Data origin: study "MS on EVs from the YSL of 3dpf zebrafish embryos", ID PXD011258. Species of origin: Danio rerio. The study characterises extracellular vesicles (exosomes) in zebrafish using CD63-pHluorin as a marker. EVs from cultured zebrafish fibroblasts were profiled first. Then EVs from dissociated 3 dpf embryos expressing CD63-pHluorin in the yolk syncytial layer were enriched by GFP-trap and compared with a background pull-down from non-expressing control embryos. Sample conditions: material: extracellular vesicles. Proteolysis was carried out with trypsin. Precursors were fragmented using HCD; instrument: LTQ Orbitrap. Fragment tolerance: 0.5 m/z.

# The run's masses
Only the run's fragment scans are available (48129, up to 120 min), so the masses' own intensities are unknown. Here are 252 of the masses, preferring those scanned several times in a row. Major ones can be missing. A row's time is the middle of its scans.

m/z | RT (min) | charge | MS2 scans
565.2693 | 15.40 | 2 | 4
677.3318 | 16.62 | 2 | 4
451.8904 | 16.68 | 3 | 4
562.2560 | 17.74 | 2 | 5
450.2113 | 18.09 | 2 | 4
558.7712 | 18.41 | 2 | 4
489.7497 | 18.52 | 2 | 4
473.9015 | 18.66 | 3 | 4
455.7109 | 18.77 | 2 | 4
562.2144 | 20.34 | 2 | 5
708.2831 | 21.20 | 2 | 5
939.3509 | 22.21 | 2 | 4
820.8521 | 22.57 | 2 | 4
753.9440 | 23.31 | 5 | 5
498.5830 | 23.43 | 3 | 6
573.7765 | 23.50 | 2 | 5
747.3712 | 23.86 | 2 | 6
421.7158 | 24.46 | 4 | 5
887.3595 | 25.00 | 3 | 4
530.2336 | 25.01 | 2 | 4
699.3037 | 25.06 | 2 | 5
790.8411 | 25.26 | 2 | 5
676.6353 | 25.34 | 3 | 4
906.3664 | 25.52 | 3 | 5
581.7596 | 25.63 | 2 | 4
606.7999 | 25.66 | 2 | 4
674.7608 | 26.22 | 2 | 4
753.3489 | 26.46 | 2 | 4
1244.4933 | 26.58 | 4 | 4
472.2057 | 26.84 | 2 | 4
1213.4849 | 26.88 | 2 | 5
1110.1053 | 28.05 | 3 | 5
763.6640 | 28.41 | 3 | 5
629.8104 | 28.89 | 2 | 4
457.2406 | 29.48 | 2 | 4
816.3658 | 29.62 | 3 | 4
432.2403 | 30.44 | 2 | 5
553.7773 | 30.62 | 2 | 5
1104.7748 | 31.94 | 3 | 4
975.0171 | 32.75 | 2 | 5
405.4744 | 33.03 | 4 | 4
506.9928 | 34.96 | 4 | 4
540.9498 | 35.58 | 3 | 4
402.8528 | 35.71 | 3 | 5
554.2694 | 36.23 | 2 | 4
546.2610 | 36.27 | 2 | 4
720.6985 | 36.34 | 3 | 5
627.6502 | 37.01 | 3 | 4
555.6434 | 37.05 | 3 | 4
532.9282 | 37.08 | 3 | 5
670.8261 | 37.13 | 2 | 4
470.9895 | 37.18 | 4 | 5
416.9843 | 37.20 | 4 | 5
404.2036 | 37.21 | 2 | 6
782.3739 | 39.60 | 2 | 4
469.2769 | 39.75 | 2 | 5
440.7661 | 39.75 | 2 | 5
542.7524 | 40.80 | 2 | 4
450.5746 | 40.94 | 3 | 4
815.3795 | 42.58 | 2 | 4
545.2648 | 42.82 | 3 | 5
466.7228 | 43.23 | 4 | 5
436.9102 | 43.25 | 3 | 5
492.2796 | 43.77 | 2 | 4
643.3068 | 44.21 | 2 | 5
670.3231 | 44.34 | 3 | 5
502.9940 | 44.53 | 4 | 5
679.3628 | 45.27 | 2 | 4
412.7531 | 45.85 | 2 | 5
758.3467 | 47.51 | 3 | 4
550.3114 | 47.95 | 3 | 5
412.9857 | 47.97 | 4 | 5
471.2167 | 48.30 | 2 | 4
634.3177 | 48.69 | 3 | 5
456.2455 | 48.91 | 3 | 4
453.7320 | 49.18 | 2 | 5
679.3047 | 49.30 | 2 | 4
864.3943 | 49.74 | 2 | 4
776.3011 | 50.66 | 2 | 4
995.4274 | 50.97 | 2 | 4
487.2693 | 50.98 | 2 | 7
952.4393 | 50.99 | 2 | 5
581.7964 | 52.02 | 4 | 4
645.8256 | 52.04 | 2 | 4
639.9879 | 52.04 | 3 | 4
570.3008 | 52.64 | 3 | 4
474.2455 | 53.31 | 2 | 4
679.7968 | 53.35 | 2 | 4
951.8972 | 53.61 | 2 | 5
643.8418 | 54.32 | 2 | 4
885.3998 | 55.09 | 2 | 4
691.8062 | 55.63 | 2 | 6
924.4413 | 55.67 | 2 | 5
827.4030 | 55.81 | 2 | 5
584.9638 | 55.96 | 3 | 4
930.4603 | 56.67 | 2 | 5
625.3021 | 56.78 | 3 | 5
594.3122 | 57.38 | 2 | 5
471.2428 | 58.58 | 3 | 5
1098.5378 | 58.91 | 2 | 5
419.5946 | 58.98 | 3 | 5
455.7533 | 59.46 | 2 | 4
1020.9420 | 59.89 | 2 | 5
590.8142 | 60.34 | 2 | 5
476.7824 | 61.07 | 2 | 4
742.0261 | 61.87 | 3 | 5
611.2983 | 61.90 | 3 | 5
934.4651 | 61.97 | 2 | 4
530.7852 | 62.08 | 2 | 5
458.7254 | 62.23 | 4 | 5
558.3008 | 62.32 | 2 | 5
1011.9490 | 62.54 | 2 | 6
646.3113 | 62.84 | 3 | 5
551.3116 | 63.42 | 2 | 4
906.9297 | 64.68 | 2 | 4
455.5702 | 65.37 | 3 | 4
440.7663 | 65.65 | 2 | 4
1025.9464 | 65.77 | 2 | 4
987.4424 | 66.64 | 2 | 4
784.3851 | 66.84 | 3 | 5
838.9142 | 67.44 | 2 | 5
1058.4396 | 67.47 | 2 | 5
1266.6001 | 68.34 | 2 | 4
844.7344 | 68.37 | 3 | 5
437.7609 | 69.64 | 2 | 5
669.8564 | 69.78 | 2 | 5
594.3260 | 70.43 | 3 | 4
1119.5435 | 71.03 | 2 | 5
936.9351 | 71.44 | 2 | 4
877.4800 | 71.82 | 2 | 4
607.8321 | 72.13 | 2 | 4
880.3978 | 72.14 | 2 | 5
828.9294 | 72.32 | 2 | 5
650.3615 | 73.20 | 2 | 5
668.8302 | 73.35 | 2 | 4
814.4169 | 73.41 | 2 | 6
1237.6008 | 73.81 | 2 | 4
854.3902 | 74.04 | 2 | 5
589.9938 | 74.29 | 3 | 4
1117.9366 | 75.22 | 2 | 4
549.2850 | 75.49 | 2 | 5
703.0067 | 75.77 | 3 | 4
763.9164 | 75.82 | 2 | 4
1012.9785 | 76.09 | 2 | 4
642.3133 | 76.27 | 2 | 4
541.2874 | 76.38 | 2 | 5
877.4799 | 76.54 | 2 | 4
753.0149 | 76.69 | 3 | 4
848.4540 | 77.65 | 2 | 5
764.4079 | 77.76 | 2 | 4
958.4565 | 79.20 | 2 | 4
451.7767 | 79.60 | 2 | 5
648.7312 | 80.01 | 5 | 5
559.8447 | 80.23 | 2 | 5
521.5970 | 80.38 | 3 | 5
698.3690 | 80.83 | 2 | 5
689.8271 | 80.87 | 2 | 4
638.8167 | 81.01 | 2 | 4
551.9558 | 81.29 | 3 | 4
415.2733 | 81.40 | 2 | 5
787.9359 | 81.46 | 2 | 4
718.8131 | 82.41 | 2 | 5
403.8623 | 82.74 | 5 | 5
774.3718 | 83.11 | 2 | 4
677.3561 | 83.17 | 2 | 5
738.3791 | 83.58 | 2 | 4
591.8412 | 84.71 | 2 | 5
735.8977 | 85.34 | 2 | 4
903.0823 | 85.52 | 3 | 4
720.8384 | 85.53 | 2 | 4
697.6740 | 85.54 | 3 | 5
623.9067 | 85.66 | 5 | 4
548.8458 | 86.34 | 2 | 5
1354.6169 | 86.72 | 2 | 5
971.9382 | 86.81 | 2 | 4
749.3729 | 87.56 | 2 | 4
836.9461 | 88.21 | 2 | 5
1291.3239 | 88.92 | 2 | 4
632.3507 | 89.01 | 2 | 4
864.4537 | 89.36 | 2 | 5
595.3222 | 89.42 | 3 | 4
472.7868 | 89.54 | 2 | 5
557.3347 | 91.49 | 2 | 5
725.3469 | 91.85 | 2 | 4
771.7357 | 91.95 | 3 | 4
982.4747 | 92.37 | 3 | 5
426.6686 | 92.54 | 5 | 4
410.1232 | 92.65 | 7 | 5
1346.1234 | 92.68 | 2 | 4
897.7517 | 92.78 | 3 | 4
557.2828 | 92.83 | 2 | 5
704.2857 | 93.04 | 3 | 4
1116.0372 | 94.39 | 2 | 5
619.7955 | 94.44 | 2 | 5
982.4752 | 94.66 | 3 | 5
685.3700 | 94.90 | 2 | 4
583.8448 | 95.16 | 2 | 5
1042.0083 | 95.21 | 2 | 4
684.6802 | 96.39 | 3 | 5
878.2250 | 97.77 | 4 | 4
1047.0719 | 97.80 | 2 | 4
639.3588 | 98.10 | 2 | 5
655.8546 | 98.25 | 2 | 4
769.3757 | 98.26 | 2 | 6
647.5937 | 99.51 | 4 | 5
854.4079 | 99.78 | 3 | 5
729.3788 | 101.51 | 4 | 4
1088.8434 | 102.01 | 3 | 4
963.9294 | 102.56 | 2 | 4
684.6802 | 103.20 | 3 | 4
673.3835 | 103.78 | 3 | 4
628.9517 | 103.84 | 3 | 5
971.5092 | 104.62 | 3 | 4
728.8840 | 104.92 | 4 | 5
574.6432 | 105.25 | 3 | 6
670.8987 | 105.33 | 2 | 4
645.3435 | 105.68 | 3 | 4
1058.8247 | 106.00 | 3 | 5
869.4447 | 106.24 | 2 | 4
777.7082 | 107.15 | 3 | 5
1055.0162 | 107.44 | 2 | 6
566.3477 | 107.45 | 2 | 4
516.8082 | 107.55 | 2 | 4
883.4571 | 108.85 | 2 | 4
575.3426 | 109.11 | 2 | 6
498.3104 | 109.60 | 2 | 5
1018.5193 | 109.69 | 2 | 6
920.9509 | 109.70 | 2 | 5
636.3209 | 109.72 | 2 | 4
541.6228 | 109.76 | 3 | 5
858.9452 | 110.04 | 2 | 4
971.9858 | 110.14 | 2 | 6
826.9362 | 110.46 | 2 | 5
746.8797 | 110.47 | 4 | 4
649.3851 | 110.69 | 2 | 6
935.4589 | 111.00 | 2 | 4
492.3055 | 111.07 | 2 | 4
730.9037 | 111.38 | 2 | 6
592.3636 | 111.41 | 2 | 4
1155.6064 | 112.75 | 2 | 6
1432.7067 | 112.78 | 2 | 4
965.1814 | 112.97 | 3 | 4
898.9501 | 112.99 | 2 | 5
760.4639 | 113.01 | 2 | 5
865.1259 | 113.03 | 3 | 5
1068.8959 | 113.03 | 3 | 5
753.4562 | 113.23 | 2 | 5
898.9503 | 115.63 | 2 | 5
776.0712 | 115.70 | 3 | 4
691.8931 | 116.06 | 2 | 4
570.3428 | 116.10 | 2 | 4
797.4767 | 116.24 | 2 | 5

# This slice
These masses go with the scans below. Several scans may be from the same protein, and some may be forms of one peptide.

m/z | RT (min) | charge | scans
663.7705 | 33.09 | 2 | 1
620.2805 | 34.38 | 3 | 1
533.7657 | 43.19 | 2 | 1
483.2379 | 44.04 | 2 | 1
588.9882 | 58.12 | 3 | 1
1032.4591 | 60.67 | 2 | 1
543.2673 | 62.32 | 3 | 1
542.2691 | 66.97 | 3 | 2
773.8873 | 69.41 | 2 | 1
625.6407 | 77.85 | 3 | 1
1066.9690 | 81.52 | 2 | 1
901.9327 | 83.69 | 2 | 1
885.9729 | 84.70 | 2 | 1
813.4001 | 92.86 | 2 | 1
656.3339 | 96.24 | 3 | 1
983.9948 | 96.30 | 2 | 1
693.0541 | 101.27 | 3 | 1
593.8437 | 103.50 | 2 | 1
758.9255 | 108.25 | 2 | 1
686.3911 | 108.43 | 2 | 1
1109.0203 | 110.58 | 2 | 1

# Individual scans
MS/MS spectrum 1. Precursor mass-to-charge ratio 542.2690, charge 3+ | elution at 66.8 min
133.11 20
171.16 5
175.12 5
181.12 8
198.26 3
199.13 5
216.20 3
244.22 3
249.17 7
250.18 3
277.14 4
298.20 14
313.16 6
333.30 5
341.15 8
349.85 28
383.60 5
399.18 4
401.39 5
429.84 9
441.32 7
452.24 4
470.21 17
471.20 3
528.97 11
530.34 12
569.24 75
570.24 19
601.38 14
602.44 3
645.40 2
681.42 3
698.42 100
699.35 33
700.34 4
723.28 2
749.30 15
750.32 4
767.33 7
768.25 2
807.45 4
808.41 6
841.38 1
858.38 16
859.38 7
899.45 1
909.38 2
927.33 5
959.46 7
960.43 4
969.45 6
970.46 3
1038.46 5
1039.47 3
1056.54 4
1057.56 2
Best candidate: no reliable match

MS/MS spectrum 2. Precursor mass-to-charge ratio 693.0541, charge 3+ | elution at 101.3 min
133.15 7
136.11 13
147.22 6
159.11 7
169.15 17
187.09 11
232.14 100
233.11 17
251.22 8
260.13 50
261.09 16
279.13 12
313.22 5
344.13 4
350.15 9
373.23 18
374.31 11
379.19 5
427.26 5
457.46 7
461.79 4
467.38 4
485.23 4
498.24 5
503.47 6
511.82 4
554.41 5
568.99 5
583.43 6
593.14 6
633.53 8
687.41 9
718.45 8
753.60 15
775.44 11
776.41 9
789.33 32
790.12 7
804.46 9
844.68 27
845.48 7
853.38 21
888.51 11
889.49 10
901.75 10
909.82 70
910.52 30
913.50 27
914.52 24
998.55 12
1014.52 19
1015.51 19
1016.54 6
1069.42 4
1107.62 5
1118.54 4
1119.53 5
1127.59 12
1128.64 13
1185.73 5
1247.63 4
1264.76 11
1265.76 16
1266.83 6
Best candidate: C(cam)VLQAAAVHLTPVTLELGGK (99%)
From: Aldehyde dehydrogenase (aldh3b1, Q7ZU10)
Peak assignments:
133.15 7 a1
136.11 13 n/a
147.22 6 y1
159.11 7 n/a
169.15 17 n/a
187.09 11 y2-NH3 or b3++
232.14 100 a2
233.11 17 n/a
251.22 8 b4++
260.13 50 b2
261.09 16 y3
279.13 12 n/a
313.22 5 n/a
344.13 4 n/a
350.15 9 n/a
373.23 18 b3
374.31 11 n/a
379.19 5 n/a
427.26 5 n/a
457.46 7 y9++
461.79 4 n/a
467.38 4 n/a
485.23 4 y5-H2O
498.24 5 n/a
503.47 6 n/a
511.82 4 n/a
554.41 5 n/a
568.99 5 n/a
583.43 6 n/a
593.14 6 n/a
633.53 8 n/a
687.41 9 prec-H2O+++
718.45 8 n/a
753.60 15 y15++
775.44 11 n/a
776.41 9 n/a
789.33 32 y16++
790.12 7 n/a
804.46 9 n/a
844.68 27 n/a
845.48 7 n/a
853.38 21 y17++
888.51 11 n/a
889.49 10 n/a
901.75 10 n/a
909.82 70 y18++
910.52 30 n/a
913.50 27 y9
914.52 24 n/a
998.55 12 n/a
1014.52 19 y10
1015.51 19 n/a
1016.54 6 n/a
1069.42 4 n/a
1107.62 5 n/a
1118.54 4 n/a
1119.53 5 n/a
1127.59 12 y11
1128.64 13 n/a
1185.73 5 n/a
1247.63 4 y12-NH3
1264.76 11 y12
1265.76 16 n/a
1266.83 6 n/a

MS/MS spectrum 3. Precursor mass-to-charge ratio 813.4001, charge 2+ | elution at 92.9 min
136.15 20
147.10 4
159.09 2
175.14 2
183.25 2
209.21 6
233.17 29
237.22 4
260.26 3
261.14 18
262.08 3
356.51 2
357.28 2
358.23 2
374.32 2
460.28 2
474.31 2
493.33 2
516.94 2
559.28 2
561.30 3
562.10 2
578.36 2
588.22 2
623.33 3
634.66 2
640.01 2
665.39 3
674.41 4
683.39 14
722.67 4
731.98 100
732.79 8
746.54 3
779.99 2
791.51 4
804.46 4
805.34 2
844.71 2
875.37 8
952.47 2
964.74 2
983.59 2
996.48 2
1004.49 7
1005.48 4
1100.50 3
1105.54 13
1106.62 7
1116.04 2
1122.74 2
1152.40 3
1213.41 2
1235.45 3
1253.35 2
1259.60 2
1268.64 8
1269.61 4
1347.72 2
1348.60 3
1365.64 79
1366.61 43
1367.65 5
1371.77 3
Best candidate: YPPYTESNLSWLR (99%)
From: Aldehyde dehydrogenase (aldh3b1, Q7ZU10)
Peak assignments:
136.15 20 n/a
147.10 4 n/a
159.09 2 imm W
175.14 2 y1
183.25 2 n/a
209.21 6 n/a
233.17 29 a2
237.22 4 n/a
260.26 3 n/a
261.14 18 b2
262.08 3 n/a
356.51 2 n/a
357.28 2 n/a
358.23 2 n/a
374.32 2 n/a
460.28 2 n/a
474.31 2 y3
493.33 2 n/a
516.94 2 n/a
559.28 2 n/a
561.30 3 y4
562.10 2 n/a
578.36 2 n/a
588.22 2 n/a
623.33 3 n/a
634.66 2 n/a
640.01 2 n/a
665.39 3 n/a
674.41 4 y5
683.39 14 y11++
722.67 4 n/a
731.98 100 y12++
732.79 8 n/a
746.54 3 n/a
779.99 2 n/a
791.51 4 n/a
804.46 4 prec-H2O++
805.34 2 n/a
844.71 2 n/a
875.37 8 y7
952.47 2 b8
964.74 2 n/a
983.59 2 n/a
996.48 2 n/a
1004.49 7 y8
1005.48 4 y8 iso1
1100.50 3 n/a
1105.54 13 y9
1106.62 7 y9 iso1
1116.04 2 n/a
1122.74 2 n/a
1152.40 3 b10
1213.41 2 n/a
1235.45 3 n/a
1253.35 2 n/a
1259.60 2 n/a
1268.64 8 y10
1269.61 4 y10 iso1
1347.72 2 y11-H2O
1348.60 3 y11-NH3
1365.64 79 y11
1366.61 43 y11 iso1
1367.65 5 n/a
1371.77 3 n/a

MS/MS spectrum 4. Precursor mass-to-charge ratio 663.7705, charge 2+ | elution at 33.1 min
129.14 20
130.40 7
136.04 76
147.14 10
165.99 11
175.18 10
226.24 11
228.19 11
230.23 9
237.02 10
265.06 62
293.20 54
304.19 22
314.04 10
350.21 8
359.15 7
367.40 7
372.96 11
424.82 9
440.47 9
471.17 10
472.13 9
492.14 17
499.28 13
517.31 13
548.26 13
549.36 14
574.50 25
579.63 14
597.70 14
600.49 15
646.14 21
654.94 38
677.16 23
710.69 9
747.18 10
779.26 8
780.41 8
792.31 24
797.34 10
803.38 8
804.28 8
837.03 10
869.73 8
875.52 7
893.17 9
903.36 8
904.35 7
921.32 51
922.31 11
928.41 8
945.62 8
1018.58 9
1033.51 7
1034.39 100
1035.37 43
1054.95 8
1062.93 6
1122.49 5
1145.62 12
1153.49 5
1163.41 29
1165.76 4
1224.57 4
Best candidate: YELEDEEDER (99%)
From: Phospholipid-transporting ATPase (atp8b1, E7FFK0)
Peak assignments:
129.14 20 n/a
130.40 7 n/a
136.04 76 n/a
147.14 10 n/a
165.99 11 n/a
175.18 10 y1
226.24 11 n/a
228.19 11 n/a
230.23 9 n/a
237.02 10 n/a
265.06 62 a2
293.20 54 b2
304.19 22 y2
314.04 10 n/a
350.21 8 n/a
359.15 7 n/a
367.40 7 n/a
372.96 11 n/a
424.82 9 n/a
440.47 9 n/a
471.17 10 n/a
472.13 9 n/a
492.14 17 n/a
499.28 13 n/a
517.31 13 b4-H2O
548.26 13 y4
549.36 14 n/a
574.50 25 n/a
579.63 14 n/a
597.70 14 n/a
600.49 15 n/a
646.14 21 n/a
654.94 38 prec-H2O++
677.16 23 y5
710.69 9 n/a
747.18 10 n/a
779.26 8 b6
780.41 8 n/a
792.31 24 y6
797.34 10 n/a
803.38 8 n/a
804.28 8 n/a
837.03 10 n/a
869.73 8 n/a
875.52 7 n/a
893.17 9 n/a
903.36 8 y7-H2O
904.35 7 n/a
921.32 51 y7
922.31 11 y7 iso1
928.41 8 n/a
945.62 8 n/a
1018.58 9 n/a
1033.51 7 n/a
1034.39 100 y8
1035.37 43 y8 iso1
1054.95 8 n/a
1062.93 6 n/a
1122.49 5 n/a
1145.62 12 n/a
1153.49 5 n/a
1163.41 29 y9
1165.76 4 n/a
1224.57 4 n/a

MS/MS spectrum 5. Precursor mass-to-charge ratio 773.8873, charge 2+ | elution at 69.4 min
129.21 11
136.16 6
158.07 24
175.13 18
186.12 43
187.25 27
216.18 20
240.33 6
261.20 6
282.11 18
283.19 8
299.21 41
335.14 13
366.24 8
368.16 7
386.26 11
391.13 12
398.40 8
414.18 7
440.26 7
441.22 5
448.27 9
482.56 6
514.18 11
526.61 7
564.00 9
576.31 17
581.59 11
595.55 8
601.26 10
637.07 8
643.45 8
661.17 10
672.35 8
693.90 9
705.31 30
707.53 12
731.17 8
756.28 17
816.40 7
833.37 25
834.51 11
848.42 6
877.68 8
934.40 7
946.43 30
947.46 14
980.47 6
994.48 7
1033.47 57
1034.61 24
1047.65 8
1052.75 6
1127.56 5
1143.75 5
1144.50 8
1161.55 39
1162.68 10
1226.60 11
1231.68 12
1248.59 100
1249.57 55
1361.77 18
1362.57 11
Best candidate: NALSQSLQEQLC(cam)R (99%)
From: Transmembrane protein 214 (tmem214, F1QEL0)
Peak assignments:
129.21 11 n/a
136.16 6 n/a
158.07 24 a2 or y1-NH3
175.13 18 y1
186.12 43 b2
187.25 27 n/a
216.18 20 n/a
240.33 6 n/a
261.20 6 n/a
282.11 18 b3-NH3
283.19 8 n/a
299.21 41 b3
335.14 13 y2
366.24 8 n/a
368.16 7 b4-H2O
386.26 11 b4
391.13 12 n/a
398.40 8 n/a
414.18 7 n/a
440.26 7 n/a
441.22 5 n/a
448.27 9 y3
482.56 6 n/a
514.18 11 b5
526.61 7 n/a
564.00 9 n/a
576.31 17 y4
581.59 11 y9++
595.55 8 n/a
601.26 10 b6
637.07 8 n/a
643.45 8 n/a
661.17 10 n/a
672.35 8 y11-H2O++
693.90 9 n/a
705.31 30 y5
707.53 12 n/a
731.17 8 n/a
756.28 17 n/a
816.40 7 y6-NH3
833.37 25 y6
834.51 11 y6 iso1
848.42 6 n/a
877.68 8 n/a
934.40 7 n/a
946.43 30 y7
947.46 14 y7 iso1
980.47 6 n/a
994.48 7 n/a
1033.47 57 y8
1034.61 24 y8 iso1
1047.65 8 n/a
1052.75 6 n/a
1127.56 5 n/a
1143.75 5 n/a
1144.50 8 y9-NH3
1161.55 39 y9
1162.68 10 y9 iso1
1226.60 11 n/a
1231.68 12 n/a
1248.59 100 y10
1249.57 55 y10 iso1
1361.77 18 y11
1362.57 11 n/a

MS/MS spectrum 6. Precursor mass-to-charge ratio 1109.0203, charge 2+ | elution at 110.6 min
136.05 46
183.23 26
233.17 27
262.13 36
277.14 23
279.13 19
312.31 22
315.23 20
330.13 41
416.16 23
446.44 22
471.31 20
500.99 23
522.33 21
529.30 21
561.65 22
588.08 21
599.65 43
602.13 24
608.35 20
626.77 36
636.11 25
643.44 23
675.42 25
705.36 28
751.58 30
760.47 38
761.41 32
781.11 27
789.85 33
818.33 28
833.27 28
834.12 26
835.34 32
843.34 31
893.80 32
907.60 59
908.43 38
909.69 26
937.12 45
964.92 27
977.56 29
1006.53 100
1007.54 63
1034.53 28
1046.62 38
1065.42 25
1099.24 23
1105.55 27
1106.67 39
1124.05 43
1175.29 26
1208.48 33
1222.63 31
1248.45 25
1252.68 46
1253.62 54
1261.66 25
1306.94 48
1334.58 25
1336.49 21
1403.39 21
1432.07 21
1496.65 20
Best candidate: LSEFEDDEFVVFNTEQIR (90%)
From: Poly [ADP-ribose] polymerase (parp4, A0A8M6Z886)
Peak assignments:
136.05 46 n/a
183.23 26 b2-H2O
233.17 27 n/a
262.13 36 n/a
277.14 23 n/a
279.13 19 n/a
312.31 22 b3-H2O
315.23 20 n/a
330.13 41 b3
416.16 23 y3
446.44 22 n/a
471.31 20 n/a
500.99 23 n/a
522.33 21 n/a
529.30 21 n/a
561.65 22 n/a
588.08 21 n/a
599.65 43 n/a
602.13 24 n/a
608.35 20 n/a
626.77 36 y10++
636.11 25 n/a
643.44 23 n/a
675.42 25 n/a
705.36 28 n/a
751.58 30 n/a
760.47 38 y6
761.41 32 n/a
781.11 27 n/a
789.85 33 n/a
818.33 28 b7-H2O
833.27 28 n/a
834.12 26 n/a
835.34 32 n/a
843.34 31 n/a
893.80 32 n/a
907.60 59 y7
908.43 38 y7 iso1
909.69 26 n/a
937.12 45 n/a
964.92 27 n/a
977.56 29 n/a
1006.53 100 y8
1007.54 63 y8 iso1
1034.53 28 n/a
1046.62 38 n/a
1065.42 25 n/a
1099.24 23 n/a
1105.55 27 y9
1106.67 39 n/a
1124.05 43 n/a
1175.29 26 n/a
1208.48 33 n/a
1222.63 31 n/a
1248.45 25 n/a
1252.68 46 y10
1253.62 54 n/a
1261.66 25 n/a
1306.94 48 n/a
1334.58 25 n/a
1336.49 21 n/a
1403.39 21 n/a
1432.07 21 n/a
1496.65 20 y12

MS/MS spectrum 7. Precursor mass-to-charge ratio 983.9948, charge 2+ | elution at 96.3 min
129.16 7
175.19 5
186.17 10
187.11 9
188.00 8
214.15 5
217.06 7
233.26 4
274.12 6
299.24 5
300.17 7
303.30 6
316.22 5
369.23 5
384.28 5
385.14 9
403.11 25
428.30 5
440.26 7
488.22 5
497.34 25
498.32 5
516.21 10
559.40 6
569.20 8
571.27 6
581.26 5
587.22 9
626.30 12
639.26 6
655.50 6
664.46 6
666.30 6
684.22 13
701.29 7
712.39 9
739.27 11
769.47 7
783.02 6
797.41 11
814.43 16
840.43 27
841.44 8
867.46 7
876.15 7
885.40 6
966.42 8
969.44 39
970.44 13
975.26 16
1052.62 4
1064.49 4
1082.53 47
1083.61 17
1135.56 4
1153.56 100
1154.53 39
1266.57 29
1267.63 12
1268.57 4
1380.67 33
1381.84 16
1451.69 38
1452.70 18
Best candidate: SEGEIANIALETLEGHQR (99%)
From: Flotillin (flot1b, Q6TH07)
Peak assignments:
129.16 7 n/a
175.19 5 y1
186.17 10 n/a
187.11 9 n/a
188.00 8 n/a
214.15 5 n/a
217.06 7 b2
233.26 4 n/a
274.12 6 b3
299.24 5 n/a
300.17 7 n/a
303.30 6 y2
316.22 5 n/a
369.23 5 n/a
384.28 5 n/a
385.14 9 b4-H2O
403.11 25 b4
428.30 5 n/a
440.26 7 y3
488.22 5 a5
497.34 25 y4
498.32 5 n/a
516.21 10 b5
559.40 6 n/a
569.20 8 b6-H2O
571.27 6 n/a
581.26 5 n/a
587.22 9 b6
626.30 12 y5
639.26 6 n/a
655.50 6 n/a
664.46 6 n/a
666.30 6 n/a
684.22 13 b7-NH3
701.29 7 b7
712.39 9 n/a
739.27 11 y6
769.47 7 n/a
783.02 6 y14++
797.41 11 b8-NH3
814.43 16 b8
840.43 27 y7
841.44 8 y7 iso1
867.46 7 n/a
876.15 7 y16++
885.40 6 b9
966.42 8 n/a
969.44 39 y8
970.44 13 y8 iso1
975.26 16 prec-H2O++
1052.62 4 n/a
1064.49 4 y9-H2O
1082.53 47 y9
1083.61 17 y9 iso1
1135.56 4 y10-H2O
1153.56 100 y10
1154.53 39 y10 iso1
1266.57 29 y11
1267.63 12 y11 iso1
1268.57 4 n/a
1380.67 33 y12
1381.84 16 y12 iso1
1451.69 38 y13
1452.70 18 n/a

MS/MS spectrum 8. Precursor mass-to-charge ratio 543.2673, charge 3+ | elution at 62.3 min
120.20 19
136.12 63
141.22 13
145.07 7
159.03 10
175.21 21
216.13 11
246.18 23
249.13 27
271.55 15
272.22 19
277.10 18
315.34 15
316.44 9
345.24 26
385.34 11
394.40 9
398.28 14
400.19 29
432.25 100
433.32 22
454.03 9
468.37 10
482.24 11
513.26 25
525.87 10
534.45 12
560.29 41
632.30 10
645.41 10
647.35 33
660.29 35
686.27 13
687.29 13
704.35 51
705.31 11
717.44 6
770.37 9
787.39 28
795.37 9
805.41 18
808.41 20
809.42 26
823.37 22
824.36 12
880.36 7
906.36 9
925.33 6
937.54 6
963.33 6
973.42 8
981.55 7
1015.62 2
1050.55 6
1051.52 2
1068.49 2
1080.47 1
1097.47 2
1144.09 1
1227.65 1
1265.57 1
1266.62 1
Best candidate: FDHIFYTGSQSVAR (99%)
From: Aldehyde dehydrogenase (aldh3b1, Q7ZU10)
Peak assignments:
120.20 19 n/a
136.12 63 imm Y
141.22 13 n/a
145.07 7 n/a
159.03 10 n/a
175.21 21 y1
216.13 11 n/a
246.18 23 y2
249.13 27 n/a
271.55 15 n/a
272.22 19 n/a
277.10 18 n/a
315.34 15 n/a
316.44 9 n/a
345.24 26 y3
385.34 11 n/a
394.40 9 y8-H2O++
398.28 14 n/a
400.19 29 b3
432.25 100 y4
433.32 22 y4 iso1
454.03 9 n/a
468.37 10 n/a
482.24 11 b8-H2O++
513.26 25 b4
525.87 10 b9-H2O++
534.45 12 n/a
560.29 41 y5
632.30 10 a5
645.41 10 n/a
647.35 33 y6
660.29 35 b5
686.27 13 n/a
687.29 13 n/a
704.35 51 y7
705.31 11 y7 iso1
717.44 6 n/a
770.37 9 n/a
787.39 28 y8-H2O
795.37 9 a6
805.41 18 y8 or b6-H2O
808.41 20 n/a
809.42 26 n/a
823.37 22 b6
824.36 12 b6 iso1
880.36 7 n/a
906.36 9 n/a
925.33 6 n/a
937.54 6 n/a
963.33 6 n/a
973.42 8 n/a
981.55 7 b8
1015.62 2 n/a
1050.55 6 b9-H2O
1051.52 2 b9-H2O iso1
1068.49 2 b9
1080.47 1 n/a
1097.47 2 y10-H2O
1144.09 1 n/a
1227.65 1 n/a
1265.57 1 b11-H2O
1266.62 1 n/a

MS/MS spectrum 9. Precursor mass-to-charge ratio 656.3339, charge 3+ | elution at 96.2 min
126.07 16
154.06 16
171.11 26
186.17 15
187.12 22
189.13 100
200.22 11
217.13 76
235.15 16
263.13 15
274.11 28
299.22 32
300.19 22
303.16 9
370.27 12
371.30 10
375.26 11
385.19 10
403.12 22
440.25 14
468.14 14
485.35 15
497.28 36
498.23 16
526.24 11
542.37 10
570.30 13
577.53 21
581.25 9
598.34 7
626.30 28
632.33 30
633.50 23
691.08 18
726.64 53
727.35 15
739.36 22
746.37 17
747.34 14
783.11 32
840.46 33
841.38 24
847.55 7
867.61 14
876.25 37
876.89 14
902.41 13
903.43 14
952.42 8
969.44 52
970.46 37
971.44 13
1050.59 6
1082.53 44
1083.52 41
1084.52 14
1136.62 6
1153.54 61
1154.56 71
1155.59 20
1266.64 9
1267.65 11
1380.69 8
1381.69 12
The same neutral mass as scan 7, in a different charge state and at about the same time. Recurring here: scan 7's y7, y8, y9, y10, y11, y12, y14++ and y16++.
Best candidate: SEGEIANIALETLEGHQR (99%)
From: Flotillin (flot1b, Q6TH07)
Peak assignments:
126.07 16 n/a
154.06 16 n/a
171.11 26 n/a
186.17 15 n/a
187.12 22 n/a
189.13 100 a2
200.22 11 n/a
217.13 76 b2
235.15 16 n/a
263.13 15 n/a
274.11 28 b3
299.22 32 n/a
300.19 22 n/a
303.16 9 y2
370.27 12 y6++
371.30 10 n/a
375.26 11 n/a
385.19 10 b4-H2O or y10+++
403.12 22 b4
440.25 14 y3
468.14 14 n/a
485.35 15 y8++
497.28 36 y4
498.23 16 n/a
526.24 11 n/a
542.37 10 n/a
570.30 13 n/a
577.53 21 y10++
581.25 9 n/a
598.34 7 n/a
626.30 28 y5
632.33 30 n/a
633.50 23 n/a
691.08 18 y12++
726.64 53 y13++
727.35 15 n/a
739.36 22 y6
746.37 17 n/a
747.34 14 n/a
783.11 32 y14++
840.46 33 y7
841.38 24 n/a
847.55 7 y15++
867.61 14 n/a
876.25 37 y16++
876.89 14 n/a
902.41 13 n/a
903.43 14 n/a
952.42 8 y8-NH3
969.44 52 y8
970.46 37 y8 iso1
971.44 13 n/a
1050.59 6 n/a
1082.53 44 y9
1083.52 41 n/a
1084.52 14 n/a
1136.62 6 y10-NH3
1153.54 61 y10
1154.56 71 n/a
1155.59 20 n/a
1266.64 9 y11
1267.65 11 n/a
1380.69 8 y12
1381.69 12 n/a

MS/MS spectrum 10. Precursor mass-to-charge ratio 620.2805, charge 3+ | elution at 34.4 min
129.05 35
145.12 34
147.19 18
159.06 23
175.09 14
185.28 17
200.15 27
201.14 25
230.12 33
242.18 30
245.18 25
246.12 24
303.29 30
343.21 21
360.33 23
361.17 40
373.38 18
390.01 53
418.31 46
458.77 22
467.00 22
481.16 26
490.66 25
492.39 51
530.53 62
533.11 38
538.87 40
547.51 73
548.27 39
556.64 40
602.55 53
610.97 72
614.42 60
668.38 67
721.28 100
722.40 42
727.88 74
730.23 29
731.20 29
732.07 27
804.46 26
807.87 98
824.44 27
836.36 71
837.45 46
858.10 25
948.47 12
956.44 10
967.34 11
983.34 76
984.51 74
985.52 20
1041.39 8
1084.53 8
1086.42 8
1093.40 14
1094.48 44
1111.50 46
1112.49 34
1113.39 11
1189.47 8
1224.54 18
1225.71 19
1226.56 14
Best candidate: SGTC(cam)TQIQFDSTDDRK (99%)
From: Integrin alpha V (itgav, Q3LTM3)
Peak assignments:
129.05 35 y1-H2O
145.12 34 b2
147.19 18 y1
159.06 23 n/a
175.09 14 n/a
185.28 17 n/a
200.15 27 n/a
201.14 25 n/a
230.12 33 n/a
242.18 30 n/a
245.18 25 n/a
246.12 24 n/a
303.29 30 y2
343.21 21 n/a
360.33 23 n/a
361.17 40 y6++
373.38 18 n/a
390.01 53 n/a
418.31 46 y3
458.77 22 n/a
467.00 22 n/a
481.16 26 n/a
490.66 25 n/a
492.39 51 y8++
530.53 62 n/a
533.11 38 y4
538.87 40 y13+++
547.51 73 n/a
548.27 39 n/a
556.64 40 y9++
602.55 53 n/a
610.97 72 n/a
614.42 60 prec-H2O+++
668.38 67 n/a
721.28 100 y6
722.40 42 y6 iso1
727.88 74 n/a
730.23 29 b7-H2O
731.20 29 b7-NH3
732.07 27 n/a
804.46 26 n/a
807.87 98 n/a
824.44 27 n/a
836.36 71 y7
837.45 46 y7 iso1
858.10 25 y14++
948.47 12 n/a
956.44 10 n/a
967.34 11 n/a
983.34 76 y8
984.51 74 n/a
985.52 20 n/a
1041.39 8 n/a
1084.53 8 n/a
1086.42 8 n/a
1093.40 14 n/a
1094.48 44 n/a
1111.50 46 y9
1112.49 34 y9 iso1
1113.39 11 n/a
1189.47 8 n/a
1224.54 18 y10
1225.71 19 n/a
1226.56 14 n/a

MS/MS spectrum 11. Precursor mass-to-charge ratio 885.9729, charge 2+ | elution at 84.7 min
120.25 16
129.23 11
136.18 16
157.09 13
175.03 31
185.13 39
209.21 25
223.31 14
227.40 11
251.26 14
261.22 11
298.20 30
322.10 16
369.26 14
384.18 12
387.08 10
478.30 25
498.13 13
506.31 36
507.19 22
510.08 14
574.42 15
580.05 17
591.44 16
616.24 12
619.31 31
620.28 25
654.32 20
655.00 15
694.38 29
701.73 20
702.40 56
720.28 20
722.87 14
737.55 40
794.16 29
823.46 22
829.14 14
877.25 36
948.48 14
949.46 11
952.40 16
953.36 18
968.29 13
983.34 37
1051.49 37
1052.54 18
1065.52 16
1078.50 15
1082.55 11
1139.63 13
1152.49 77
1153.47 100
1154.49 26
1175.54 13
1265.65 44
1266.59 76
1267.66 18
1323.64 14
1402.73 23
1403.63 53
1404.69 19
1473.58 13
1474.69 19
Best candidate: AIIAHLTVEEIYQDR (99%)
From: Flotillin (flot1b, Q6TH07)
Peak assignments:
120.25 16 n/a
129.23 11 n/a
136.18 16 imm Y
157.09 13 a2 or y1-H2O
175.03 31 y1
185.13 39 b2
209.21 25 n/a
223.31 14 n/a
227.40 11 n/a
251.26 14 n/a
261.22 11 n/a
298.20 30 b3
322.10 16 n/a
369.26 14 b4
384.18 12 n/a
387.08 10 n/a
478.30 25 a5
498.13 13 n/a
506.31 36 b5
507.19 22 n/a
510.08 14 n/a
574.42 15 n/a
580.05 17 n/a
591.44 16 a6
616.24 12 n/a
619.31 31 b6
620.28 25 n/a
654.32 20 n/a
655.00 15 n/a
694.38 29 y5
701.73 20 n/a
702.40 56 n/a
720.28 20 n/a
722.87 14 n/a
737.55 40 y12++
794.16 29 y13++
823.46 22 y6
829.14 14 n/a
877.25 36 prec-H2O++
948.48 14 b9
949.46 11 n/a
952.40 16 y7
953.36 18 n/a
968.29 13 n/a
983.34 37 n/a
1051.49 37 y8
1052.54 18 y8 iso1
1065.52 16 n/a
1078.50 15 n/a
1082.55 11 n/a
1139.63 13 n/a
1152.49 77 y9
1153.47 100 n/a
1154.49 26 n/a
1175.54 13 n/a
1265.65 44 y10
1266.59 76 n/a
1267.66 18 n/a
1323.64 14 n/a
1402.73 23 y11
1403.63 53 n/a
1404.69 19 n/a
1473.58 13 y12
1474.69 19 n/a

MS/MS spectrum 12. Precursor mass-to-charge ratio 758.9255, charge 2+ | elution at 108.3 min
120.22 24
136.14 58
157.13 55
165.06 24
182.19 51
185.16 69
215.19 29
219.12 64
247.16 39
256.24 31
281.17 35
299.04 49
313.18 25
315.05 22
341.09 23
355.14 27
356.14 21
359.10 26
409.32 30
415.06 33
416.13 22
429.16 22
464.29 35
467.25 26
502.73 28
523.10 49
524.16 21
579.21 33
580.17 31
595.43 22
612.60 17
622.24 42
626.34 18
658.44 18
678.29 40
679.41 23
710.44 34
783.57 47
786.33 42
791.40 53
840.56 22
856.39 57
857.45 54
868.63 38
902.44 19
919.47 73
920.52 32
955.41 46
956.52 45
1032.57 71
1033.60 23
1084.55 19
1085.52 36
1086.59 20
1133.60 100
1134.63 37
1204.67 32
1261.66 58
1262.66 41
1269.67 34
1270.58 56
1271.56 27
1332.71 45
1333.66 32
Best candidate: LAAGATLQLVDSVMK (99%)
From: Polyamine deacetylase HDAC10 (hdac10, F1QCV2)
Peak assignments:
120.22 24 n/a
136.14 58 n/a
157.13 55 a2
165.06 24 n/a
182.19 51 n/a
185.16 69 b2
215.19 29 n/a
219.12 64 n/a
247.16 39 n/a
256.24 31 b3
281.17 35 n/a
299.04 49 n/a
313.18 25 b4
315.05 22 n/a
341.09 23 n/a
355.14 27 n/a
356.14 21 n/a
359.10 26 y3-H2O
409.32 30 n/a
415.06 33 n/a
416.13 22 n/a
429.16 22 n/a
464.29 35 y4
467.25 26 b6-H2O
502.73 28 n/a
523.10 49 n/a
524.16 21 n/a
579.21 33 y5
580.17 31 n/a
595.43 22 n/a
612.60 17 n/a
622.24 42 n/a
626.34 18 n/a
658.44 18 n/a
678.29 40 y6
679.41 23 y6 iso1
710.44 34 n/a
783.57 47 n/a
786.33 42 n/a
791.40 53 y7
840.56 22 n/a
856.39 57 n/a
857.45 54 n/a
868.63 38 n/a
902.44 19 y8-NH3
919.47 73 y8
920.52 32 y8 iso1
955.41 46 n/a
956.52 45 n/a
1032.57 71 y9
1033.60 23 y9 iso1
1084.55 19 n/a
1085.52 36 n/a
1086.59 20 n/a
1133.60 100 y10
1134.63 37 y10 iso1
1204.67 32 y11
1261.66 58 y12
1262.66 41 y12 iso1
1269.67 34 n/a
1270.58 56 n/a
1271.56 27 n/a
1332.71 45 y13
1333.66 32 y13 iso1

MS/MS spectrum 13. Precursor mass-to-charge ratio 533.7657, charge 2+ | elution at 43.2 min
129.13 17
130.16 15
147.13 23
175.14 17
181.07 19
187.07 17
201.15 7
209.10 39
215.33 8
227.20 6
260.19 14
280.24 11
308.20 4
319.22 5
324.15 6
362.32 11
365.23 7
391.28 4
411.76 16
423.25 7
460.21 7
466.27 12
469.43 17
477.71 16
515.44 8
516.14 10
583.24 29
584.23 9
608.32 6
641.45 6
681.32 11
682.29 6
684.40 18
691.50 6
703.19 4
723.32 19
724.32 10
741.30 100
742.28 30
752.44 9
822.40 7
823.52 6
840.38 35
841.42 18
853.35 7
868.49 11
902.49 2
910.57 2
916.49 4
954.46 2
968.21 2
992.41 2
Best candidate: EPVGTC(cam)YLK (99%)
From: Integrin alpha V (itgav, Q3LTM3)
Peak assignments:
129.13 17 y1-H2O
130.16 15 n/a
147.13 23 y1
175.14 17 n/a
181.07 19 n/a
187.07 17 n/a
201.15 7 n/a
209.10 39 b2-H2O
215.33 8 n/a
227.20 6 b2
260.19 14 y2
280.24 11 n/a
308.20 4 b3-H2O
319.22 5 n/a
324.15 6 n/a
362.32 11 y6-H2O++
365.23 7 b4-H2O
391.28 4 n/a
411.76 16 y7-H2O++
423.25 7 y3
460.21 7 y8-H2O++
466.27 12 b5-H2O
469.43 17 y8++
477.71 16 n/a
515.44 8 n/a
516.14 10 n/a
583.24 29 y4
584.23 9 y4 iso1
608.32 6 n/a
641.45 6 n/a
681.32 11 n/a
682.29 6 n/a
684.40 18 y5
691.50 6 n/a
703.19 4 n/a
723.32 19 y6-H2O
724.32 10 n/a
741.30 100 y6
742.28 30 y6 iso1
752.44 9 n/a
822.40 7 y7-H2O
823.52 6 n/a
840.38 35 y7
841.42 18 y7 iso1
853.35 7 n/a
868.49 11 n/a
902.49 2 b8-H2O
910.57 2 n/a
916.49 4 n/a
954.46 2 n/a
968.21 2 n/a
992.41 2 n/a

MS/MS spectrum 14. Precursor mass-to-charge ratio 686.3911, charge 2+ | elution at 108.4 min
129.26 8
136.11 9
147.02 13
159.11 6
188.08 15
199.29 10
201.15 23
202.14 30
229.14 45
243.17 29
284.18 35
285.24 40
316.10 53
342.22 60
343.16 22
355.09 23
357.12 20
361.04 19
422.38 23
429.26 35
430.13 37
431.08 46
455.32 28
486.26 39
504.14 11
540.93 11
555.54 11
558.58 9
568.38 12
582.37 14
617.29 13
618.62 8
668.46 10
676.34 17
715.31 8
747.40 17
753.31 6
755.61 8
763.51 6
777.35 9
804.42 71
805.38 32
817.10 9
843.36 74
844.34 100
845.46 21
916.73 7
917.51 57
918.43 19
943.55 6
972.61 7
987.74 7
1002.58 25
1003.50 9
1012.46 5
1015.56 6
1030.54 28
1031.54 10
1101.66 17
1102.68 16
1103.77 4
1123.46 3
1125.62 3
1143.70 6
Best candidate: DLLLIGATAIEDK (98%)
From: Phospholipid-transporting ATPase (atp8b1, E7FFK0)
Peak assignments:
129.26 8 y1-H2O
136.11 9 n/a
147.02 13 y1
159.11 6 n/a
188.08 15 n/a
199.29 10 n/a
201.15 23 a2
202.14 30 n/a
229.14 45 b2
243.17 29 n/a
284.18 35 n/a
285.24 40 n/a
316.10 53 n/a
342.22 60 b3
343.16 22 n/a
355.09 23 n/a
357.12 20 n/a
361.04 19 n/a
422.38 23 n/a
429.26 35 n/a
430.13 37 n/a
431.08 46 n/a
455.32 28 b4
486.26 39 y4-H2O
504.14 11 y4
540.93 11 n/a
555.54 11 n/a
558.58 9 n/a
568.38 12 b5
582.37 14 n/a
617.29 13 n/a
618.62 8 n/a
668.46 10 a7
676.34 17 y6
715.31 8 n/a
747.40 17 y7
753.31 6 n/a
755.61 8 n/a
763.51 6 n/a
777.35 9 n/a
804.42 71 y8
805.38 32 y8 iso1
817.10 9 n/a
843.36 74 n/a
844.34 100 n/a
845.46 21 n/a
916.73 7 n/a
917.51 57 y9
918.43 19 y9 iso1
943.55 6 n/a
972.61 7 n/a
987.74 7 n/a
1002.58 25 n/a
1003.50 9 n/a
1012.46 5 y10-H2O
1015.56 6 n/a
1030.54 28 y10
1031.54 10 y10 iso1
1101.66 17 n/a
1102.68 16 n/a
1103.77 4 n/a
1123.46 3 n/a
1125.62 3 y11-H2O
1143.70 6 y11

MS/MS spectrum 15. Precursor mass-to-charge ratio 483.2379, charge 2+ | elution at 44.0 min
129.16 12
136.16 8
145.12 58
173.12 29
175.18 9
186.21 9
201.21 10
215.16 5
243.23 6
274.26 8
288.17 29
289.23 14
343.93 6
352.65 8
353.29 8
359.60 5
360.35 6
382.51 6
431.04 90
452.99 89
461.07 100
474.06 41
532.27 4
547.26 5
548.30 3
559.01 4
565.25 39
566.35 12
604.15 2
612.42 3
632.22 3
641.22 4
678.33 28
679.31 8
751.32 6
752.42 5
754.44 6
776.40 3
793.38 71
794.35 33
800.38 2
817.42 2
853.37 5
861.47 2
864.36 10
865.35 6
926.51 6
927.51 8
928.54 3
Best candidate: TADLEFGGR (99%)
From: Delta(14)-sterol reductase LBR (lbr, A0A8M9PP65)
Peak assignments:
129.16 12 n/a
136.16 8 n/a
145.12 58 a2
173.12 29 b2
175.18 9 y1
186.21 9 n/a
201.21 10 n/a
215.16 5 y2-NH3
243.23 6 n/a
274.26 8 n/a
288.17 29 b3
289.23 14 n/a
343.93 6 n/a
352.65 8 n/a
353.29 8 n/a
359.60 5 n/a
360.35 6 n/a
382.51 6 n/a
431.04 90 n/a
452.99 89 n/a
461.07 100 n/a
474.06 41 prec-H2O++
532.27 4 n/a
547.26 5 y5-H2O
548.30 3 n/a
559.01 4 n/a
565.25 39 y5
566.35 12 y5 iso1
604.15 2 n/a
612.42 3 n/a
632.22 3 n/a
641.22 4 n/a
678.33 28 y6
679.31 8 y6 iso1
751.32 6 n/a
752.42 5 n/a
754.44 6 n/a
776.40 3 y7-NH3
793.38 71 y7
794.35 33 y7 iso1
800.38 2 n/a
817.42 2 n/a
853.37 5 n/a
861.47 2 n/a
864.36 10 y8
865.35 6 y8 iso1
926.51 6 n/a
927.51 8 n/a
928.54 3 n/a

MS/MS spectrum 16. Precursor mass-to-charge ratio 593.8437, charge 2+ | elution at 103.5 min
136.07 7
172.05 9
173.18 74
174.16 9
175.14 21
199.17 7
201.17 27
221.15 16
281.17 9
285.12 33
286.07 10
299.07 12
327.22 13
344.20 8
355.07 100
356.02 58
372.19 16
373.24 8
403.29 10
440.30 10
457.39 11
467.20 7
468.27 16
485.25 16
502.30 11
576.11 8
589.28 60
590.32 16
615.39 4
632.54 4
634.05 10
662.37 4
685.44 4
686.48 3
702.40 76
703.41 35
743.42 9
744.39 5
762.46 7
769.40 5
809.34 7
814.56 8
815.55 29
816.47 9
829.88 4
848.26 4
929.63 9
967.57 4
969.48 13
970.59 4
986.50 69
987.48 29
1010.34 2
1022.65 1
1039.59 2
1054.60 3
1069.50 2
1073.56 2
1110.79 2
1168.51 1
Best candidate: SLGNIISVLDR (99%)
From: Polyamine deacetylase HDAC10 (hdac10, F1QCV2)
Peak assignments:
136.07 7 n/a
172.05 9 n/a
173.18 74 a2
174.16 9 n/a
175.14 21 y1
199.17 7 n/a
201.17 27 b2
221.15 16 n/a
281.17 9 n/a
285.12 33 n/a
286.07 10 n/a
299.07 12 n/a
327.22 13 n/a
344.20 8 a4
355.07 100 b4-NH3
356.02 58 n/a
372.19 16 b4
373.24 8 n/a
403.29 10 y3
440.30 10 n/a
457.39 11 n/a
467.20 7 b5-H2O
468.27 16 b5-NH3
485.25 16 b5
502.30 11 y4
576.11 8 n/a
589.28 60 y5
590.32 16 y5 iso1
615.39 4 n/a
632.54 4 n/a
634.05 10 n/a
662.37 4 n/a
685.44 4 n/a
686.48 3 n/a
702.40 76 y6
703.41 35 y6 iso1
743.42 9 n/a
744.39 5 n/a
762.46 7 n/a
769.40 5 n/a
809.34 7 n/a
814.56 8 n/a
815.55 29 y7
816.47 9 y7 iso1
829.88 4 n/a
848.26 4 n/a
929.63 9 y8
967.57 4 n/a
969.48 13 y9-NH3
970.59 4 y9-NH3 iso1
986.50 69 y9
987.48 29 y9 iso1
1010.34 2 n/a
1022.65 1 n/a
1039.59 2 n/a
1054.60 3 n/a
1069.50 2 n/a
1073.56 2 n/a
1110.79 2 n/a
1168.51 1 n/a

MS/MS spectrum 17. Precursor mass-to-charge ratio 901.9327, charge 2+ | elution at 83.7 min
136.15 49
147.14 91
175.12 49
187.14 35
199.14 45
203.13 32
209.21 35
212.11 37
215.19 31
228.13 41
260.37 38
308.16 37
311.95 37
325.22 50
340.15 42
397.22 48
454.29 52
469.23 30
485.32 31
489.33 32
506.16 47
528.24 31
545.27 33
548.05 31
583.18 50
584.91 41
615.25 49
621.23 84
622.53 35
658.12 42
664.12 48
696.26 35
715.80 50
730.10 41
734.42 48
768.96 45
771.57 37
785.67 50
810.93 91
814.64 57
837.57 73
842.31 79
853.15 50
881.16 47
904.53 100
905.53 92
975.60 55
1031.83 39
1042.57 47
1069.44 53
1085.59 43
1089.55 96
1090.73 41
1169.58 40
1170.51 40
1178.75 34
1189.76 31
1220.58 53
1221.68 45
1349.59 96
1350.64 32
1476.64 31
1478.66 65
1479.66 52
Best candidate: NPLEEMNAGLLDSSGQK (99%)
From: Poly [ADP-ribose] polymerase (parp4, A0A8M6Z886)
Peak assignments:
136.15 49 n/a
147.14 91 y1
175.12 49 n/a
187.14 35 n/a
199.14 45 n/a
203.13 32 n/a
209.21 35 n/a
212.11 37 b2
215.19 31 n/a
228.13 41 n/a
260.37 38 n/a
308.16 37 b3-NH3
311.95 37 n/a
325.22 50 b3
340.15 42 n/a
397.22 48 n/a
454.29 52 b4
469.23 30 n/a
485.32 31 n/a
489.33 32 n/a
506.16 47 y5
528.24 31 n/a
545.27 33 y11++
548.05 31 n/a
583.18 50 b5
584.91 41 n/a
615.25 49 n/a
621.23 84 y6
622.53 35 n/a
658.12 42 n/a
664.12 48 n/a
696.26 35 b6-H2O
715.80 50 n/a
730.10 41 n/a
734.42 48 y7
768.96 45 n/a
771.57 37 n/a
785.67 50 n/a
810.93 91 n/a
814.64 57 n/a
837.57 73 n/a
842.31 79 n/a
853.15 50 n/a
881.16 47 n/a
904.53 100 y9
905.53 92 n/a
975.60 55 y10
1031.83 39 n/a
1042.57 47 n/a
1069.44 53 b10
1085.59 43 n/a
1089.55 96 y11
1090.73 41 y11 iso1
1169.58 40 n/a
1170.51 40 n/a
1178.75 34 n/a
1189.76 31 n/a
1220.58 53 y12
1221.68 45 y12 iso1
1349.59 96 y13
1350.64 32 y13 iso1
1476.64 31 n/a
1478.66 65 y14
1479.66 52 y14 iso1

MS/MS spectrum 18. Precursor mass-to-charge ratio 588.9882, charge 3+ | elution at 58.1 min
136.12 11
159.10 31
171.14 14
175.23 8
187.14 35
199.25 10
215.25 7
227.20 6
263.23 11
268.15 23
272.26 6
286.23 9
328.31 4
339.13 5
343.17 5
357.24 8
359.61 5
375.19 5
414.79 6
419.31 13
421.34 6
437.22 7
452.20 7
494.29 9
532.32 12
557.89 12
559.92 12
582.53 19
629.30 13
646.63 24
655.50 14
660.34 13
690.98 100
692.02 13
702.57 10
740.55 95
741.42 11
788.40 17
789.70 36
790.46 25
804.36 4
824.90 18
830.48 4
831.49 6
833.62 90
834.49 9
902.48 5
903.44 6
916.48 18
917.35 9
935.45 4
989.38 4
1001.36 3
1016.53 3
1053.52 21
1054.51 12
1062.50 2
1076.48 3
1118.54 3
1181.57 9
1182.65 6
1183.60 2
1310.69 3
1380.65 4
Best candidate: VSVVAQQHQQQLRPF (99%)
From: Transmembrane protein 43 isoform X1 (tmem43, A0AC58IE43)
Peak assignments:
136.12 11 n/a
159.10 31 a2
171.14 14 n/a
175.23 8 n/a
187.14 35 b2
199.25 10 n/a
215.25 7 n/a
227.20 6 n/a
263.23 11 y2
268.15 23 b3-H2O
272.26 6 n/a
286.23 9 b3
328.31 4 n/a
339.13 5 n/a
343.17 5 n/a
357.24 8 n/a
359.61 5 n/a
375.19 5 n/a
414.79 6 n/a
419.31 13 y3
421.34 6 n/a
437.22 7 y10+++
452.20 7 n/a
494.29 9 y12+++
532.32 12 y4
557.89 12 n/a
559.92 12 n/a
582.53 19 n/a
629.30 13 n/a
646.63 24 n/a
655.50 14 y10++
660.34 13 y5
690.98 100 y11++
692.02 13 n/a
702.57 10 n/a
740.55 95 y12++
741.42 11 n/a
788.40 17 y6
789.70 36 y13++
790.46 25 n/a
804.36 4 n/a
824.90 18 y14-NH3++ or y14-H2O++
830.48 4 n/a
831.49 6 b8-H2O
833.62 90 y14++
834.49 9 n/a
902.48 5 n/a
903.44 6 n/a
916.48 18 y7
917.35 9 y7 iso1
935.45 4 n/a
989.38 4 n/a
1001.36 3 n/a
1016.53 3 n/a
1053.52 21 y8
1054.51 12 y8 iso1
1062.50 2 n/a
1076.48 3 n/a
1118.54 3 n/a
1181.57 9 y9
1182.65 6 y9 iso1
1183.60 2 n/a
1310.69 3 n/a
1380.65 4 y11

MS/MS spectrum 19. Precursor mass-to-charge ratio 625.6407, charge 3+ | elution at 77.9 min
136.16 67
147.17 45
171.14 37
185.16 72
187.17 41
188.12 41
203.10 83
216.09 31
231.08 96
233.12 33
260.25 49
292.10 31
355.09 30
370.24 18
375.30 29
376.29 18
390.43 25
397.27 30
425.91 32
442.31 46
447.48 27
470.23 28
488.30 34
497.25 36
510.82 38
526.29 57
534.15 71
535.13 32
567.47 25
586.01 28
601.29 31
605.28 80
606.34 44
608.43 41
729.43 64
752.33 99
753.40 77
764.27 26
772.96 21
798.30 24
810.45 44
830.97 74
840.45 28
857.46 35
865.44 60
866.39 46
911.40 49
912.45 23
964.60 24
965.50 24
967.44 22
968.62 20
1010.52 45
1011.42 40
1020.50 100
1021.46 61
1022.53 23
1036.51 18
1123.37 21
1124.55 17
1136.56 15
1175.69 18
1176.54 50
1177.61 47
Best candidate: NTDIC(cam)HGLVIFAGNDTK (99%)
From: Phospholipid-transporting ATPase (atp8b1, E7FFK0)
Peak assignments:
136.16 67 n/a
147.17 45 y1
171.14 37 n/a
185.16 72 n/a
187.17 41 n/a
188.12 41 a2
203.10 83 n/a
216.09 31 b2
231.08 96 n/a
233.12 33 n/a
260.25 49 n/a
292.10 31 n/a
355.09 30 n/a
370.24 18 n/a
375.30 29 n/a
376.29 18 n/a
390.43 25 n/a
397.27 30 n/a
425.91 32 n/a
442.31 46 n/a
447.48 27 b8-H2O++
470.23 28 n/a
488.30 34 n/a
497.25 36 n/a
510.82 38 n/a
526.29 57 n/a
534.15 71 y5
535.13 32 y5 iso1
567.47 25 n/a
586.01 28 n/a
601.29 31 n/a
605.28 80 y6
606.34 44 n/a
608.43 41 n/a
729.43 64 n/a
752.33 99 y7
753.40 77 n/a
764.27 26 n/a
772.96 21 y14++
798.30 24 b7
810.45 44 n/a
830.97 74 n/a
840.45 28 n/a
857.46 35 n/a
865.44 60 y8
866.39 46 n/a
911.40 49 b8
912.45 23 b8 iso1
964.60 24 y9
965.50 24 n/a
967.44 22 n/a
968.62 20 n/a
1010.52 45 b9
1011.42 40 n/a
1020.50 100 n/a
1021.46 61 n/a
1022.53 23 n/a
1036.51 18 n/a
1123.37 21 n/a
1124.55 17 n/a
1136.56 15 n/a
1175.69 18 n/a
1176.54 50 n/a
1177.61 47 n/a

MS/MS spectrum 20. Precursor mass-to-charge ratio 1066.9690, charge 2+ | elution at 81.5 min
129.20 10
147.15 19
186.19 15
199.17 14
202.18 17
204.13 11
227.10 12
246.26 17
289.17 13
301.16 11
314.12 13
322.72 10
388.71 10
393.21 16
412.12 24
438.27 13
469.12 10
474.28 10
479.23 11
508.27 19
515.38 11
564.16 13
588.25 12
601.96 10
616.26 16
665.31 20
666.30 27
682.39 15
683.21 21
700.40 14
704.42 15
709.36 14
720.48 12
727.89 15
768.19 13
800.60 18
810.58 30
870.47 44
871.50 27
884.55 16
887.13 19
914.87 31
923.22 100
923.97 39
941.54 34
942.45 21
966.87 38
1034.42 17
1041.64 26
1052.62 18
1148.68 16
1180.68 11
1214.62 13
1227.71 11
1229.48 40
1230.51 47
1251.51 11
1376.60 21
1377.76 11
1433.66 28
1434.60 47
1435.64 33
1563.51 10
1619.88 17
Best candidate: SNSPEGQGFC(cam)QAGFSADFVK (99%)
From: Integrin alpha V (itgav, Q3LTM3)
Peak assignments:
129.20 10 y1-H2O
147.15 19 y1
186.19 15 n/a
199.17 14 n/a
202.18 17 b2
204.13 11 n/a
227.10 12 n/a
246.26 17 y2
289.17 13 b3
301.16 11 n/a
314.12 13 n/a
322.72 10 n/a
388.71 10 n/a
393.21 16 y3
412.12 24 n/a
438.27 13 n/a
469.12 10 n/a
474.28 10 n/a
479.23 11 n/a
508.27 19 y4
515.38 11 n/a
564.16 13 n/a
588.25 12 n/a
601.96 10 n/a
616.26 16 n/a
665.31 20 n/a
666.30 27 y6
682.39 15 b7-H2O
683.21 21 b7-NH3
700.40 14 b7
704.42 15 n/a
709.36 14 n/a
720.48 12 n/a
727.89 15 n/a
768.19 13 n/a
800.60 18 n/a
810.58 30 n/a
870.47 44 y8
871.50 27 y8 iso1
884.55 16 n/a
887.13 19 n/a
914.87 31 n/a
923.22 100 y17++
923.97 39 n/a
941.54 34 y9
942.45 21 y9 iso1
966.87 38 y18++
1034.42 17 n/a
1041.64 26 n/a
1052.62 18 n/a
1148.68 16 n/a
1180.68 11 n/a
1214.62 13 n/a
1227.71 11 n/a
1229.48 40 y11
1230.51 47 n/a
1251.51 11 n/a
1376.60 21 y12
1377.76 11 y12 iso1
1433.66 28 y13
1434.60 47 n/a
1435.64 33 n/a
1563.51 10 n/a
1619.88 17 n/a

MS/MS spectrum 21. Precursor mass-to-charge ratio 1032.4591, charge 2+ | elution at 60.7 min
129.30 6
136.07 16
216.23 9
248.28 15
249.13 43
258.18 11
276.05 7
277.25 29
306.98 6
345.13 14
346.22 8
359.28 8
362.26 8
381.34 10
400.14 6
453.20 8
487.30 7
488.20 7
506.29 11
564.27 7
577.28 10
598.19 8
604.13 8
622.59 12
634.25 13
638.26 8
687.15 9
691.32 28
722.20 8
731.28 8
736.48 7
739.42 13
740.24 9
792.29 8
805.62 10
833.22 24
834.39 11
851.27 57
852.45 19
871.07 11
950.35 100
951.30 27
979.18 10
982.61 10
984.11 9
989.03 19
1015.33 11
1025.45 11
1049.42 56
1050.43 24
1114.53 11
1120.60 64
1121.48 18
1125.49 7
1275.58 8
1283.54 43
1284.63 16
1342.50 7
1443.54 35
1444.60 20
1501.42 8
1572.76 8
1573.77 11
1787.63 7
Best candidate: YLSQEC(cam)YAVVC(cam)GGAEETK (99%)
From: Aldehyde dehydrogenase (aldh3b1, Q7ZU10)
Peak assignments:
129.30 6 n/a
136.07 16 n/a
216.23 9 n/a
248.28 15 y2
249.13 43 a2
258.18 11 n/a
276.05 7 n/a
277.25 29 b2
306.98 6 n/a
345.13 14 n/a
346.22 8 n/a
359.28 8 y3-H2O
362.26 8 n/a
381.34 10 n/a
400.14 6 n/a
453.20 8 n/a
487.30 7 n/a
488.20 7 y4-H2O
506.29 11 y4
564.27 7 n/a
577.28 10 y5
598.19 8 n/a
604.13 8 b5-NH3
622.59 12 n/a
634.25 13 y6
638.26 8 n/a
687.15 9 n/a
691.32 28 y7
722.20 8 y13++
731.28 8 n/a
736.48 7 n/a
739.42 13 n/a
740.24 9 n/a
792.29 8 n/a
805.62 10 n/a
833.22 24 y8-H2O
834.39 11 y8-H2O iso1
851.27 57 y8
852.45 19 y8 iso1
871.07 11 n/a
950.35 100 y9
951.30 27 y9 iso1
979.18 10 n/a
982.61 10 n/a
984.11 9 n/a
989.03 19 n/a
1015.33 11 b8
1025.45 11 n/a
1049.42 56 y10
1050.43 24 y10 iso1
1114.53 11 b9
1120.60 64 y11
1121.48 18 y11 iso1
1125.49 7 n/a
1275.58 8 n/a
1283.54 43 y12
1284.63 16 y12 iso1
1342.50 7 n/a
1443.54 35 y13
1444.60 20 y13 iso1
1501.42 8 n/a
1572.76 8 y14
1573.77 11 n/a
1787.63 7 y16

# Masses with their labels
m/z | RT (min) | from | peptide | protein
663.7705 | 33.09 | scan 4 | YELEDEEDER | atp8b1
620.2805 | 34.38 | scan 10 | SGTC(cam)TQIQFDSTDDRK | itgav
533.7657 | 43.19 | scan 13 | EPVGTC(cam)YLK | itgav
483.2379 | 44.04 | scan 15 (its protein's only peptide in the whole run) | TADLEFGGR | lbr (rests on one peptide)
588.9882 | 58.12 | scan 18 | VSVVAQQHQQQLRPF | tmem43
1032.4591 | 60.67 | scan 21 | YLSQEC(cam)YAVVC(cam)GGAEETK | aldh3b1
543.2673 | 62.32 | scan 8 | FDHIFYTGSQSVAR | aldh3b1
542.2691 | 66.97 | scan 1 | unassigned | -
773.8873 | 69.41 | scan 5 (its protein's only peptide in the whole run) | NALSQSLQEQLC(cam)R | tmem214 (rests on one peptide)
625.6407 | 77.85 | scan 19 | NTDIC(cam)HGLVIFAGNDTK | atp8b1
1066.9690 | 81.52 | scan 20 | SNSPEGQGFC(cam)QAGFSADFVK | itgav
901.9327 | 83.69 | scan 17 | NPLEEMNAGLLDSSGQK | parp4
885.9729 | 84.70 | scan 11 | AIIAHLTVEEIYQDR | flot1b
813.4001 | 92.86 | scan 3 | YPPYTESNLSWLR | aldh3b1
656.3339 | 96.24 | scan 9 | SEGEIANIALETLEGHQR | flot1b
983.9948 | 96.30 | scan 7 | SEGEIANIALETLEGHQR | flot1b
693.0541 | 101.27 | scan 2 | C(cam)VLQAAAVHLTPVTLELGGK | aldh3b1
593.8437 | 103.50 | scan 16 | SLGNIISVLDR | hdac10
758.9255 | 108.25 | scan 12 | LAAGATLQLVDSVMK | hdac10
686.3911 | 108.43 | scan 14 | DLLLIGATAIEDK | atp8b1
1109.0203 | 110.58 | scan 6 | LSEFEDDEFVVFNTEQIR | parp4

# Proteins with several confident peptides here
- Scans 2, 3, 8 and 21: 4 peptides of Aldehyde dehydrogenase (aldh3b1, Q7ZU10). These scans cover residues 157-174, 181-214 and 445-457 of its 473 residues.
- Scans 4, 14 and 19: 3 peptides of Phospholipid-transporting ATPase (atp8b1, E7FFK0). These scans cover residues 296-312, 691-703 and 1181-1190 of its 1249 residues.
- Scans 6 and 17: 2 peptides of Poly [ADP-ribose] polymerase (parp4, A0A8M6Z886). These scans cover residues 542-559 and 607-623 of its 1795 residues.
- Scans 7, 9 and 11: 2 peptides of Flotillin (flot1b, Q6TH07). These scans cover residues 92-124 of its 425 residues.
- Scans 10, 13 and 20: 3 peptides of Integrin alpha V (itgav, Q3LTM3). These scans cover residues 90-105, 149-157 and 172-191 of its 1045 residues.
- Scans 12 and 16: 2 peptides of Polyamine deacetylase HDAC10 (hdac10, F1QCV2). These scans cover residues 107-121 and 464-474 of its 675 residues.